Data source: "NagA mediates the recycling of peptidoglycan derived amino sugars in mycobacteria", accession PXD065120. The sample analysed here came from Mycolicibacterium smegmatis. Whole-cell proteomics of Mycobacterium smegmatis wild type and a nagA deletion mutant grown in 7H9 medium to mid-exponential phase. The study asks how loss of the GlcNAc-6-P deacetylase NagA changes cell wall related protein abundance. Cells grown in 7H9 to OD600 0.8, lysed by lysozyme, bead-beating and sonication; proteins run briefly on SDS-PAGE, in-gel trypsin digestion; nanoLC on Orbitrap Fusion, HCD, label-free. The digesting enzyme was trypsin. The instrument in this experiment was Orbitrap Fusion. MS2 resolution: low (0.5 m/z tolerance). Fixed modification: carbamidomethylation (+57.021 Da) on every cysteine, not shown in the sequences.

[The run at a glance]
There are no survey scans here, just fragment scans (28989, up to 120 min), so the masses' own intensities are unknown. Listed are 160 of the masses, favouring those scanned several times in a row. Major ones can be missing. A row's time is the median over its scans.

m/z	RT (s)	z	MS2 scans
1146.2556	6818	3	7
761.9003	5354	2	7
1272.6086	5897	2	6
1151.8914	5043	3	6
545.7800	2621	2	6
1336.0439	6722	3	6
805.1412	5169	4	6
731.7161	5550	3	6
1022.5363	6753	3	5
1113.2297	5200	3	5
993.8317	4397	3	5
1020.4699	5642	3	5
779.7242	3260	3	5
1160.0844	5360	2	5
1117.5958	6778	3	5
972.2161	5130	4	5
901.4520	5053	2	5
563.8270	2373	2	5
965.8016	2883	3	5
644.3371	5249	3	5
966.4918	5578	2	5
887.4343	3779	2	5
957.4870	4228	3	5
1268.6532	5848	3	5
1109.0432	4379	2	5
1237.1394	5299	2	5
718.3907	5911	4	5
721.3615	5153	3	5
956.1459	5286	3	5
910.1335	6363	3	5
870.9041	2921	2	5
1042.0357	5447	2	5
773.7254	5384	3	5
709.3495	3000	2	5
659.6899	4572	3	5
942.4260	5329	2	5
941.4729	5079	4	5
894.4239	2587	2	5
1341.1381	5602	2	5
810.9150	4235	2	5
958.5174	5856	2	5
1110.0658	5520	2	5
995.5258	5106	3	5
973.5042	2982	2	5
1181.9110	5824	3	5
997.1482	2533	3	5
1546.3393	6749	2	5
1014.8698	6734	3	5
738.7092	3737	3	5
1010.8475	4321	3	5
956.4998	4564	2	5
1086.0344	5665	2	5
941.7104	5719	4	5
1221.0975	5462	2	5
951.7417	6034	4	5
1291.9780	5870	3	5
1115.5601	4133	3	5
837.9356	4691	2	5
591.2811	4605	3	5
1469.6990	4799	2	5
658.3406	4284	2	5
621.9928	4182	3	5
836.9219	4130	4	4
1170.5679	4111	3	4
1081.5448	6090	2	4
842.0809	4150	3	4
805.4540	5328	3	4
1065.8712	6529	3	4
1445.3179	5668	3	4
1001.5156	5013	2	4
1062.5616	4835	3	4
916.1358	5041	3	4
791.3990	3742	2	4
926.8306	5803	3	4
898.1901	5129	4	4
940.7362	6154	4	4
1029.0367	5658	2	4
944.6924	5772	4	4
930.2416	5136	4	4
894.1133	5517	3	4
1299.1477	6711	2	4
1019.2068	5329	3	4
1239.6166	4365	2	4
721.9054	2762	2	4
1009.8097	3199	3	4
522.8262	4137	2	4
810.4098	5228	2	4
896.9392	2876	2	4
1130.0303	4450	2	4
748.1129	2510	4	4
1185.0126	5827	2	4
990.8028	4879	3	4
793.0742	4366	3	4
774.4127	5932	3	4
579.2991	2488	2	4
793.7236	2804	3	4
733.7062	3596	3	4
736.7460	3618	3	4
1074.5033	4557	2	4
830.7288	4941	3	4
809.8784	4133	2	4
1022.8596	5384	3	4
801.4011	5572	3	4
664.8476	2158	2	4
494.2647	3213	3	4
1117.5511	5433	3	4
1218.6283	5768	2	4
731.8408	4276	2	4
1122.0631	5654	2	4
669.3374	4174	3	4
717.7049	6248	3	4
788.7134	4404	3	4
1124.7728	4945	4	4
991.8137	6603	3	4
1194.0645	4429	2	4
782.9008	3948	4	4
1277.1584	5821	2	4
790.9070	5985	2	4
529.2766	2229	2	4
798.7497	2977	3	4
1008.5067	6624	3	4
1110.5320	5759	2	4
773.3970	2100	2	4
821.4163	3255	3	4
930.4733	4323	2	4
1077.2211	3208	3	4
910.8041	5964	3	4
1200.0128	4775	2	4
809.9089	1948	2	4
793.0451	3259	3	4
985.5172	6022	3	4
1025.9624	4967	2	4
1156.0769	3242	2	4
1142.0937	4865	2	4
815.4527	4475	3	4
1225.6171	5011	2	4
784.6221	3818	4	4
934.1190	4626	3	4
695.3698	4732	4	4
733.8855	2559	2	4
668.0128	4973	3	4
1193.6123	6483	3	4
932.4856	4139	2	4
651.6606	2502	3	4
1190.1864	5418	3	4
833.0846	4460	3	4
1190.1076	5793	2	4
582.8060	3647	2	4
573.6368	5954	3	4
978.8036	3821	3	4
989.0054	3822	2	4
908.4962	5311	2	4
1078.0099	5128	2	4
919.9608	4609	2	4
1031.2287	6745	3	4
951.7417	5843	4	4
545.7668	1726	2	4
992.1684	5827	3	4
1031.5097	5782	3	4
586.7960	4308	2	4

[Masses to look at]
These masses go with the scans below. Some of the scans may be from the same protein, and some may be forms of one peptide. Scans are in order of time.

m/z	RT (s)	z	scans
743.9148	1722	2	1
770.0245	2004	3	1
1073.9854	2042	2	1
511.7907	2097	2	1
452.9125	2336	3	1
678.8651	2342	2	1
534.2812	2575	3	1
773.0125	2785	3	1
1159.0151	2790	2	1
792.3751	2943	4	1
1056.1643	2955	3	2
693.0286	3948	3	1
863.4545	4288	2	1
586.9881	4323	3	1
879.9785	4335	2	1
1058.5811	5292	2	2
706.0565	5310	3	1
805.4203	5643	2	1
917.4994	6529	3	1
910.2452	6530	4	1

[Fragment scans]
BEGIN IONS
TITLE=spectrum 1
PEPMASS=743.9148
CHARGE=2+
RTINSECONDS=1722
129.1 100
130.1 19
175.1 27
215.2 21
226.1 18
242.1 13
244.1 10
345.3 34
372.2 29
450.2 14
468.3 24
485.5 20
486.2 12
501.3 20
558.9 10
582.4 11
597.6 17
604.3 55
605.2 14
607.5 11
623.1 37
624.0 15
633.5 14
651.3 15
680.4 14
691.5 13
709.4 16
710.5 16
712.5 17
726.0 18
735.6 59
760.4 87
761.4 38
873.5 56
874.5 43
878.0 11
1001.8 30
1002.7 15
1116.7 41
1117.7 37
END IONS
Potential peptides: {"ELKDKLGVGSDAVR": "99%"}
Protein: Signal peptide peptidase SppA, 67K type (sppA, A0QSH0)
Assignments:
175.1 y1
345.3 y3
604.3 y6
760.4 y8
873.5 y9
1001.8 y10
501.3 y10(2+)
1116.7 y11
558.9 y11(2+)
623.1 y12(2+)
486.2 b4
607.5 b12(2+)
226.1 b2-NH3
468.3 b4-H2O
709.4 b6-H2O
215.2 a2
605.2 y6 13C
761.4 y8 13C
1002.7 y10 13C
1117.7 y11 13C

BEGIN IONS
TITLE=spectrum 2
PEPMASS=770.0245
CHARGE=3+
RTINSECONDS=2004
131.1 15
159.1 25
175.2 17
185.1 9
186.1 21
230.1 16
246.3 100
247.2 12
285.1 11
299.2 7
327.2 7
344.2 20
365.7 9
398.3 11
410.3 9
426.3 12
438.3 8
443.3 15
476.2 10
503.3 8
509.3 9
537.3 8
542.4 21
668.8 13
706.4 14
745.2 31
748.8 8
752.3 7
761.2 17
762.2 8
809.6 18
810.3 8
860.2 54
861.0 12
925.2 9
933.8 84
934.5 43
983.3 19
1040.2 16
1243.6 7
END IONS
Potential peptides: {"SAANVFTEGSYTEPHREADAR": "99%"}
Protein: Signal peptide peptidase SppA, 67K type (sppA, A0QSH0)
Assignments:
175.2 y1
246.3 y2
476.2 y8(2+)
745.2 y13(2+)
809.6 y14(2+)
860.2 y15(2+)
933.8 y16(2+)
983.3 y17(2+)
1040.2 y18(2+)
159.1 b2
230.1 b3
344.2 b4
443.3 b5
327.2 b4-NH3
426.3 b5-NH3
131.1 a2

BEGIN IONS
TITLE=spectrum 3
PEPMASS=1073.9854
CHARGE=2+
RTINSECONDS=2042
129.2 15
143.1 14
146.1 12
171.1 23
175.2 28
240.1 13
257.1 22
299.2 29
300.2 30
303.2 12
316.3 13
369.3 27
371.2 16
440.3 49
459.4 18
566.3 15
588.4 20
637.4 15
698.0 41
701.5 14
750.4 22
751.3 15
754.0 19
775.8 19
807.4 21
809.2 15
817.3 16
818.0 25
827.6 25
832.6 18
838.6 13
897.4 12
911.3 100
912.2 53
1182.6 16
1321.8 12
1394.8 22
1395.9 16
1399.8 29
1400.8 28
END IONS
Potential peptides: {"IGELAGGPENTDADHDDAPPR": "90%"}
Protein: Signal peptide peptidase SppA, 67K type (sppA, A0QSH0)
Assignments:
175.2 y1
369.3 y3
440.3 y4
807.4 y7
832.6 y16(2+)
171.1 b2
300.2 b3
143.1 a2

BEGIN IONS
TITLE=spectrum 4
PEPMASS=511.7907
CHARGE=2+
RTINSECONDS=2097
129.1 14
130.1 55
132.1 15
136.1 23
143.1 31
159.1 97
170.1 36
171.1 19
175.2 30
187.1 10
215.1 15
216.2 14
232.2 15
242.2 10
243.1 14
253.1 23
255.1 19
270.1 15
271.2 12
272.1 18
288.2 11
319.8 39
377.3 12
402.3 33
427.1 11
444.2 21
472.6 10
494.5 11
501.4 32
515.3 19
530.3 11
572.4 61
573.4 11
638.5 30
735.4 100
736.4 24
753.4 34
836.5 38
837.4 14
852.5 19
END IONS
Potential peptides: {"GLVDHVGGLR": "99%"}
Protein: Signal peptide peptidase SppA, 67K type (sppA, A0QSH0)
Assignments:
175.2 y1
288.2 y2
402.3 y4
501.4 y5
638.5 y6
319.8 y6(2+)
753.4 y7
377.3 y7(2+)
852.5 y8
735.4 b8
143.1 a2
242.2 a3

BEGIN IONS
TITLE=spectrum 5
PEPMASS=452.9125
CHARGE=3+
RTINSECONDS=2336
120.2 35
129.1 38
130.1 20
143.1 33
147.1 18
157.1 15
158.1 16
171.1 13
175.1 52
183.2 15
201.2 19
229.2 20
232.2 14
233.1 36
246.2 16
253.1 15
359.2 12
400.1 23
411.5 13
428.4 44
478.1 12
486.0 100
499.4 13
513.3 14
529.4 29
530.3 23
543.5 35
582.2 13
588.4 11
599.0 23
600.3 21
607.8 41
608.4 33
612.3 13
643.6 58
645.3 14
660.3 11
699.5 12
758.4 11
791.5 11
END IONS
Potential peptides: {"AAEDDRVAGLIAR": "99%"}
Protein: Signal peptide peptidase SppA, 67K type (sppA, A0QSH0)
Assignments:
175.1 y1
246.2 y2
359.2 y3
529.4 y5
600.3 y6
699.5 y7
428.4 y8(2+)
486.0 y9(2+)
543.5 y10(2+)
607.8 y11(2+)
643.6 y12(2+)
143.1 b2
157.1 y1-H2O
158.1 y1-NH3
229.2 y2-NH3
599.0 y11-H2O(2+)

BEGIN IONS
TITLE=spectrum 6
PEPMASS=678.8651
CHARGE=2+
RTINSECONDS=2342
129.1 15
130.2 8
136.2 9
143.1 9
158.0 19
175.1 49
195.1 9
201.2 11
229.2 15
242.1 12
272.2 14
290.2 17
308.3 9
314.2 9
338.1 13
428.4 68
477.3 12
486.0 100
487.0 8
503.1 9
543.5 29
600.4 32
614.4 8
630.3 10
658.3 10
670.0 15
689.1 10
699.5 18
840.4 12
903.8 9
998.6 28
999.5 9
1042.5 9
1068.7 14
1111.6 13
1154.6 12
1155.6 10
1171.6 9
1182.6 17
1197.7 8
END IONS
The same neutral mass as scan 5, at another charge and at about the same time. Recurring here: that scan's b2, y1, y6, y7, y8(2+), y9(2+) and y10(2+).
Potential peptides: {"AAEDDRVAGLIAR": "99%"}
Protein: Signal peptide peptidase SppA, 67K type (sppA, A0QSH0)
Assignments:
175.1 y1
600.4 y6
699.5 y7
428.4 y8(2+)
486.0 y9(2+)
543.5 y10(2+)
143.1 b2
272.2 b3
658.3 b6
998.6 b10
1111.6 b11
1182.6 b12
158.0 y1-NH3
229.2 y2-NH3
1068.7 y10-NH3
1197.7 y11-NH3
630.3 a6
670.0 precursor-H2O(2+)
999.5 b10 13C

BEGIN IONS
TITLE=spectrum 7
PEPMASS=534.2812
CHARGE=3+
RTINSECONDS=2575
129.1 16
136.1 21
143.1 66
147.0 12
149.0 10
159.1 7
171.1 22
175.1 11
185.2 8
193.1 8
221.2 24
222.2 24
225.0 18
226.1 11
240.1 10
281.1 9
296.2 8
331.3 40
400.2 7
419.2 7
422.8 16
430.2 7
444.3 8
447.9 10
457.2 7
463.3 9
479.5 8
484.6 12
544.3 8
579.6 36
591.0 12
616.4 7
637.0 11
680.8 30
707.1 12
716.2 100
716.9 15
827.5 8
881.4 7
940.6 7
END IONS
Potential peptides: {"AVASDAEIVEIGDRR": "99%"}
Protein: UDP-N-acetylmuramoyl-L-alanyl-D-glutamate--2,6-diaminopimelate ligase (murE, A0R021)
Assignments:
175.1 y1
331.3 y2
616.4 y5
422.8 y7(2+)
479.5 y8(2+)
579.6 y10(2+)
637.0 y11(2+)
680.8 y12(2+)
716.2 y13(2+)
171.1 b2
444.3 b5
827.5 y7-NH3
940.6 y8-NH3
143.1 a2

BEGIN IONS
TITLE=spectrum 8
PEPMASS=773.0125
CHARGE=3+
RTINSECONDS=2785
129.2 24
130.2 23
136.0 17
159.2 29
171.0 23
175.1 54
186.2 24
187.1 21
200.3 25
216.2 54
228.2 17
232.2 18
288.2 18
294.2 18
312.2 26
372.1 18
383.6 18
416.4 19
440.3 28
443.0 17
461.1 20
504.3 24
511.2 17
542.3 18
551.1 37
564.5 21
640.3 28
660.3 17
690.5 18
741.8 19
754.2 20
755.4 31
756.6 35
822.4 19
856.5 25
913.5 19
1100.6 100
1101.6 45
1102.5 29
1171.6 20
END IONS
Potential peptides: {"TNANADAWSTNAPFTDEQHAR": "90%"}
Protein: Signal peptide peptidase SppA, 67K type (sppA, A0QSH0)
Assignments:
175.1 y1
640.3 y5
755.4 y6
856.5 y7
1100.6 y9
551.1 y9(2+)
1171.6 y10
216.2 b2
294.2 b6(2+)
228.2 y2-H2O
913.5 b9-H2O
159.2 imm W
1101.6 y9 13C

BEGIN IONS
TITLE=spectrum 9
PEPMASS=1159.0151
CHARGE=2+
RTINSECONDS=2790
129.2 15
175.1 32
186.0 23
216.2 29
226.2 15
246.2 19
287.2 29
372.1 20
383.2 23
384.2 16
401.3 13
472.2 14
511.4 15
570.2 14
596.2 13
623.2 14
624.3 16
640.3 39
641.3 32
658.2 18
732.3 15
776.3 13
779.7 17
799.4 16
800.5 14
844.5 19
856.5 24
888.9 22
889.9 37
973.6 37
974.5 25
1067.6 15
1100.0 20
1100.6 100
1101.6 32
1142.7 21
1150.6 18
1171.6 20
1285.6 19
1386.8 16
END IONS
Same neutral mass as scan 8, at another charge and at about the same time. Recurring here: that scan's b2, y1, y5, y7, y9 and y10.
Potential peptides: {"TNANADAWSTNAPFTDEQHAR": "99%"}
Protein: Signal peptide peptidase SppA, 67K type (sppA, A0QSH0)
Assignments:
175.1 y1
246.2 y2
511.4 y4
640.3 y5
856.5 y7
1100.6 y9
1171.6 y10
1285.6 y11
1386.8 y12
216.2 b2
287.2 b3
401.3 b4
472.2 b5
658.2 b7
844.5 b8
623.2 y5-NH3
570.2 b6-NH3
383.2 y3 or b4-H2O
1101.6 y9 13C

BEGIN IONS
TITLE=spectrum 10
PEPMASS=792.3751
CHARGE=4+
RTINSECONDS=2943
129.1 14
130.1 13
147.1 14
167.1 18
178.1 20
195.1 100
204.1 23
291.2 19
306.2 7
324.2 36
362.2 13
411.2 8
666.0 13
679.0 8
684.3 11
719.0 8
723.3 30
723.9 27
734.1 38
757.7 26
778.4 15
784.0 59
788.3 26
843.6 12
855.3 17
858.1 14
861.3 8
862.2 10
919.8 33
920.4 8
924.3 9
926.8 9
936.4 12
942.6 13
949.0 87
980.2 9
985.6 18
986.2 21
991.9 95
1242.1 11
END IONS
Potential peptides: {"GHESGQTVGDHTRPFDDRDELAAALEASGK": "90%"}
Protein: UDP-N-acetylmuramoyl-L-alanyl-D-glutamate--2,6-diaminopimelate ligase (murE, A0R021)
Assignments:
147.1 y1
204.1 y2
291.2 y3
362.2 y4
666.0 y13(2+)
723.3 y14(2+)
734.1 y20(3+)
858.1 y24(3+)
919.8 y26(3+)
949.0 y27(3+)
991.9 y28(3+)
195.1 b2
324.2 b3
411.2 b4
861.3 b16(2+)
784.0 b21(3+)
855.3 b24(3+)
129.1 y1-H2O
178.1 b2-NH3
306.2 b3-H2O
778.4 b8-H2O
167.1 a2

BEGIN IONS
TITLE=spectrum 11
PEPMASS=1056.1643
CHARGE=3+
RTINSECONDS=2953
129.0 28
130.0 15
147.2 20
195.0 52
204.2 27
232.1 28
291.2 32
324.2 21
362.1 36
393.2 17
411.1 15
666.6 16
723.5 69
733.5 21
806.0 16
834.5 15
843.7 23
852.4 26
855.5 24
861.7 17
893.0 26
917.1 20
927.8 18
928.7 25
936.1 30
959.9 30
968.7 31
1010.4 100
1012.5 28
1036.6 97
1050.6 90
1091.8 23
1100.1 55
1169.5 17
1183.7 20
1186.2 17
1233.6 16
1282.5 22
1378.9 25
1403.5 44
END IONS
Same neutral mass as scan 10, in a different charge state and at about the same time. Recurring here: scan 10's b3, b4, b16(2+), y1, y2, y3, y4 and y14(2+).
Potential peptides: {"GHESGQTVGDHTRPFDDRDELAAALEASGK": "90%"}
Protein: UDP-N-acetylmuramoyl-L-alanyl-D-glutamate--2,6-diaminopimelate ligase (murE, A0R021)
Assignments:
147.2 y1
204.2 y2
291.2 y3
362.1 y4
723.5 y14(2+)
1100.1 y20(2+)
1186.2 y22(2+)
1378.9 y26(2+)
195.0 b2
324.2 b3
411.1 b4
861.7 b16(2+)
1282.5 b24(2+)
893.0 b25(3+)
1403.5 b26(2+)
936.1 b26(3+)
959.9 b27(3+)
393.2 b4-H2O

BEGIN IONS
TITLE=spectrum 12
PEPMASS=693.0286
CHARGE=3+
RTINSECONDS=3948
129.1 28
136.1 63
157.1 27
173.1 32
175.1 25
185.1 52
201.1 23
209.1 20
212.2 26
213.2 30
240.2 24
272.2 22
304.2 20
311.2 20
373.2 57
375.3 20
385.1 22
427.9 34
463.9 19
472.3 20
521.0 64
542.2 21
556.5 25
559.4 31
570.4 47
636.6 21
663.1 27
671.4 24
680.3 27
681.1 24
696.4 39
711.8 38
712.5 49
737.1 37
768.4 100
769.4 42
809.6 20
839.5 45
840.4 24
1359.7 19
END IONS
Potential peptides: {"IAYGTVLSGDQYLHSVPTR": "99%"}
Protein: adenosylhomocysteine nucleosidase (mtnN, I7FH72)
Assignments:
175.1 y1
373.2 y3
472.3 y4
559.4 y5
696.4 y6
809.6 y7
636.6 y11(2+)
1359.7 y12
680.3 y12(2+)
737.1 y13(2+)
185.1 b2
671.4 y12-H2O(2+)
157.1 a2 or y1-H2O
136.1 imm Y

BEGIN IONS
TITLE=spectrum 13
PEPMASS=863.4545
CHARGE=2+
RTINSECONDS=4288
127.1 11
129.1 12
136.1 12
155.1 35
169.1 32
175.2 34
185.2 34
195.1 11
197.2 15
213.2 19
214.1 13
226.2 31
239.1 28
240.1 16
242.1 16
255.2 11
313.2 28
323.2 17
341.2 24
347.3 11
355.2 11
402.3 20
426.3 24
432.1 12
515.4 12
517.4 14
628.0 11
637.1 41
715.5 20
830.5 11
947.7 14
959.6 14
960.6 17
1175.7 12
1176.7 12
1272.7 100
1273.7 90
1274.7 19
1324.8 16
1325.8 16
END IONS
Potential peptides: {"LSGPVPSEEDVVAVATR": "99%"}
Protein: Uncharacterized protein (MSMEG_4195, A0QZY6)
Assignments:
175.2 y1
347.3 y3
517.4 y5
715.5 y7
830.5 y8
959.6 y9
1175.7 y11
1272.7 y12
637.1 y12(2+)
355.2 b4
628.0 y12-H2O(2+)
426.3 a5
1273.7 y12 13C

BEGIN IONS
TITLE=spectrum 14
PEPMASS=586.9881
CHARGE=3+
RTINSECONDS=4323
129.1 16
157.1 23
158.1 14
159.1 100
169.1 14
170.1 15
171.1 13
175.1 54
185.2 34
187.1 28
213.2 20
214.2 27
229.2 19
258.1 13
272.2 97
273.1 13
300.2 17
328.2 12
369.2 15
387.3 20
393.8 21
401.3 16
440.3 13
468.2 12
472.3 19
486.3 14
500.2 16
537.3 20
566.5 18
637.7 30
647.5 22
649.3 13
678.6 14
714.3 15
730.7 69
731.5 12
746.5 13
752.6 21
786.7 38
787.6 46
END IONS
Potential peptides: {"SVLGEAAAIVYGRPAER": "90%"}
Protein: UDP-N-acetylmuramoyl-L-alanyl-D-glutamate--2,6-diaminopimelate ligase (murE, A0R021)
Assignments:
175.1 y1
472.3 y4
637.7 y12(2+)
730.7 y14(2+)
786.7 y15(2+)
187.1 b2
300.2 b3
486.3 b5
157.1 y1-H2O
169.1 b2-H2O
159.1 a2
272.2 a3
566.5 y10(2+) or b12(2+)

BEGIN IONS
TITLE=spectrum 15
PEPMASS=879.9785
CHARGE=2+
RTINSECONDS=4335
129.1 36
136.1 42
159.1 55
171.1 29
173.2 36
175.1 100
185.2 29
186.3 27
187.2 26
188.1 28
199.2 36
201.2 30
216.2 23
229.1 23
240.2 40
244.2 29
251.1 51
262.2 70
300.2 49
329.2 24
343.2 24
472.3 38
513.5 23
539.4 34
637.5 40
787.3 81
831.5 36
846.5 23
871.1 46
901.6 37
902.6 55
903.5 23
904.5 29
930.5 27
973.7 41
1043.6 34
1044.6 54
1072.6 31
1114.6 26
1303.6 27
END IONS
The same neutral mass as scan 14, at another charge and at about the same time. The peaks in common include scan 14's b3, y1, y4 and y12(2+).
Potential peptides: {"SVLGEAAAIVYGRPAER": "90%"}
Protein: UDP-N-acetylmuramoyl-L-alanyl-D-glutamate--2,6-diaminopimelate ligase (murE, A0R021)
Assignments:
175.1 y1
472.3 y4
637.5 y12(2+)
787.3 y15(2+)
300.2 b3
930.5 y8-NH3
1114.6 y10-NH3
539.4 b6-H2O
159.1 a2
329.2 a4
871.1 precursor-H2O(2+)
136.1 imm Y

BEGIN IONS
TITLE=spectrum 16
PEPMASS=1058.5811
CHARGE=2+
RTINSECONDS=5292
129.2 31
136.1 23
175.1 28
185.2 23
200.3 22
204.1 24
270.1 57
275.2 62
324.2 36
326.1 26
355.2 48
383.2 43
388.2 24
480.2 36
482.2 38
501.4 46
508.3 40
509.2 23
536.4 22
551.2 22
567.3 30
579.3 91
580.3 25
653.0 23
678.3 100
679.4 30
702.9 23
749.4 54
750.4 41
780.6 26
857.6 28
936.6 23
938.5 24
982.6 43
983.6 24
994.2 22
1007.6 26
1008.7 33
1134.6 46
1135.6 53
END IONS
Potential peptides: {"AAIDHAVAWAQPGDIVLIAGK": "90%"}
Protein: UDP-N-acetylmuramoyl-L-alanyl-D-glutamate--2,6-diaminopimelate ligase (murE, A0R021)
Assignments:
204.1 y2
275.2 y3
388.2 y4
501.4 y5
982.6 y10
508.3 b5
579.3 b6
678.3 b7
749.4 b8
1134.6 b11
129.2 y1-H2O
551.2 a6
580.3 b6 13C
679.4 b7 13C
983.6 y10 13C

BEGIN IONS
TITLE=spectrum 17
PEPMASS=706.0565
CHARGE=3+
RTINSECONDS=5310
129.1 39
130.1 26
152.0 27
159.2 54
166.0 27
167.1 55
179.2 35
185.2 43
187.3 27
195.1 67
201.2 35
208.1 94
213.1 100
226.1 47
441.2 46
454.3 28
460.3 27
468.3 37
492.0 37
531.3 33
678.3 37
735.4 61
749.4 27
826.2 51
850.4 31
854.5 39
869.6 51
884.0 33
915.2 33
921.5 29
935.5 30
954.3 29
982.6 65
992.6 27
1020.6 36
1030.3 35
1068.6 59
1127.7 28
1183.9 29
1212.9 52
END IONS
The same neutral mass as scan 16, at another charge and at about the same time. Recurring here: that scan's b7, b8 and y10.
Potential peptides: {"AAIDHAVAWAQPGDIVLIAGK": "90%"}
Protein: UDP-N-acetylmuramoyl-L-alanyl-D-glutamate--2,6-diaminopimelate ligase (murE, A0R021)
Assignments:
982.6 y10
492.0 y10(2+)
678.3 b7
749.4 b8
935.5 b9
468.3 b9(2+)
921.5 b18(2+)
129.1 y1-H2O
187.3 y2-NH3
159.2 imm W

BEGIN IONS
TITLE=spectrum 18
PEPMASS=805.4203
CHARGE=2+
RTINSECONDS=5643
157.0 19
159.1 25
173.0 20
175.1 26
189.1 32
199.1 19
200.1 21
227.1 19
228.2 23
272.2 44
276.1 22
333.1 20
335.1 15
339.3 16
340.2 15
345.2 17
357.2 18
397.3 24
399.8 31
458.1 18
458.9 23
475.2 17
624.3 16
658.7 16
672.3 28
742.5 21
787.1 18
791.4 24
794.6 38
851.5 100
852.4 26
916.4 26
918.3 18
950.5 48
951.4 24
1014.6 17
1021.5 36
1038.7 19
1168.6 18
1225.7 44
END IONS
Potential peptides: {"VDGIGFAVGGFTNLSR": "99%"}
Protein: UDP-N-acetylmuramoyl-L-alanyl-D-glutamate--2,6-diaminopimelate ligase (murE, A0R021)
Assignments:
175.1 y1
794.6 y7
851.5 y8
950.5 y9
1021.5 y10
1168.6 y11
1225.7 y12
272.2 b3
357.2 a4 or y3-H2O
852.4 y8 13C
951.4 y9 13C

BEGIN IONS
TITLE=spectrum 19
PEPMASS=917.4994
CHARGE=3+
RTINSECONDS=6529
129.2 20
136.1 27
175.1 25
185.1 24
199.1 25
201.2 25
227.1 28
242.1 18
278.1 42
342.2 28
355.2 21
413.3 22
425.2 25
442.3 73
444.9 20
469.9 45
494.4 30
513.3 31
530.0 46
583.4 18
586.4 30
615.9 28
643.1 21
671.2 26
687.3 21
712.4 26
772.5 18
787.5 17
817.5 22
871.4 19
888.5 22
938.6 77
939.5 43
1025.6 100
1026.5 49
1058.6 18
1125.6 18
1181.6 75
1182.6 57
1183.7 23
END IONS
Potential peptides: {"YNVANAALAVALLDAVGVSPEQAAPGLR": "90%"}
Protein: UDP-N-acetylmuramoyl-L-alanyl-D-glutamate--2,6-diaminopimelate ligase (murE, A0R021)
Assignments:
175.1 y1
442.3 y4
513.3 y5
712.4 y7
938.6 y9
469.9 y9(2+)
1025.6 y10
1181.6 y12
278.1 b2
817.5 b8
888.5 b9
444.9 b9(2+)
494.4 b10(2+)
1058.6 b11
530.0 b11(2+)
586.4 b12(2+)
425.2 y4-NH3
687.3 b7-NH3
871.4 b9-NH3
136.1 imm Y
939.5 y9 13C
1026.5 y10 13C
1182.6 y12 13C

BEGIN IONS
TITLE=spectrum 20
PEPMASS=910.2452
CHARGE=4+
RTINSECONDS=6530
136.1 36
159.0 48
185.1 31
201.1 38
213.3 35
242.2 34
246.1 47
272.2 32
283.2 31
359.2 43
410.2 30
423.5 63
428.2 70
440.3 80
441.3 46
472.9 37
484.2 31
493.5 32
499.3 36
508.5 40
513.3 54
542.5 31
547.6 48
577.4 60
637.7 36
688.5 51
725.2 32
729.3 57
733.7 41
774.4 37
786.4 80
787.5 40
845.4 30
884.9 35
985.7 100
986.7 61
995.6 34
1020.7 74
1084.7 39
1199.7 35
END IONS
Potential peptides: {"FAADAVAAGAVAVLTDPSGADLLAGTLDVPVLVHPAPR": "60%", "anything else": "40%"}
Protein: UDP-N-acetylmuramoyl-L-alanyl-D-glutamate--2,6-diaminopimelate ligase (murE, A0R021), if the peptide is right
Assignments:
272.2 y2
440.3 y4
577.4 y5
985.7 y9
493.5 y9(2+)
1084.7 y10
1199.7 y11
774.4 b9
845.4 b10
201.1 b2-H2O
986.7 y9 13C

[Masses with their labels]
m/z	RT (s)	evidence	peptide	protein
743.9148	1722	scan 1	ELKDKLGVGSDAVR	sppA
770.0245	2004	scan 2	SAANVFTEGSYTEPHREADAR	sppA
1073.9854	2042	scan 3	IGELAGGPENTDADHDDAPPR	sppA
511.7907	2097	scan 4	GLVDHVGGLR	sppA
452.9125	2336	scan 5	AAEDDRVAGLIAR	sppA
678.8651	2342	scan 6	AAEDDRVAGLIAR	sppA
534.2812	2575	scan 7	AVASDAEIVEIGDRR	murE
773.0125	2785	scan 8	TNANADAWSTNAPFTDEQHAR	sppA
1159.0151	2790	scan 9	TNANADAWSTNAPFTDEQHAR	sppA
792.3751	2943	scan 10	GHESGQTVGDHTRPFDDRDELAAALEASGK	murE
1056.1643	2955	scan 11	GHESGQTVGDHTRPFDDRDELAAALEASGK	murE
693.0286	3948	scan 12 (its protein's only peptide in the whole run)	IAYGTVLSGDQYLHSVPTR	mtnN (rests on one peptide)
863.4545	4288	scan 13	LSGPVPSEEDVVAVATR	Uncharacterized protein (A0QZY6)
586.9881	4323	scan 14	SVLGEAAAIVYGRPAER	murE
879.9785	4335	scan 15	SVLGEAAAIVYGRPAER	murE
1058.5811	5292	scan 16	AAIDHAVAWAQPGDIVLIAGK	murE
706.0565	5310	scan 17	AAIDHAVAWAQPGDIVLIAGK	murE
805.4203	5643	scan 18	VDGIGFAVGGFTNLSR	murE
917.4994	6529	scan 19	YNVANAALAVALLDAVGVSPEQAAPGLR	murE
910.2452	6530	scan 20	FAADAVAAGAVAVLTDPSGADLLAGTLDVPVLVHPAPR (uncertain)	murE, if the peptide is right

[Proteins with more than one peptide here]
- Scans 1, 2, 3, 4, 5, 6, 8 and 9: 6 peptides of Signal peptide peptidase SppA, 67K type (sppA, A0QSH0). These scans cover residues 74-86, 176-196, 253-273, 425-459 and 504-513 of its 594 residues.
- Scans 7, 10, 11, 14, 15, 16, 17, 18 and 19: 6 peptides of UDP-N-acetylmuramoyl-L-alanyl-D-glutamate--2,6-diaminopimelate ligase (murE, A0R021). These scans cover residues 109-125, 211-226, 323-350 and 449-514 of its 520 residues. Scan 20 may belong here too.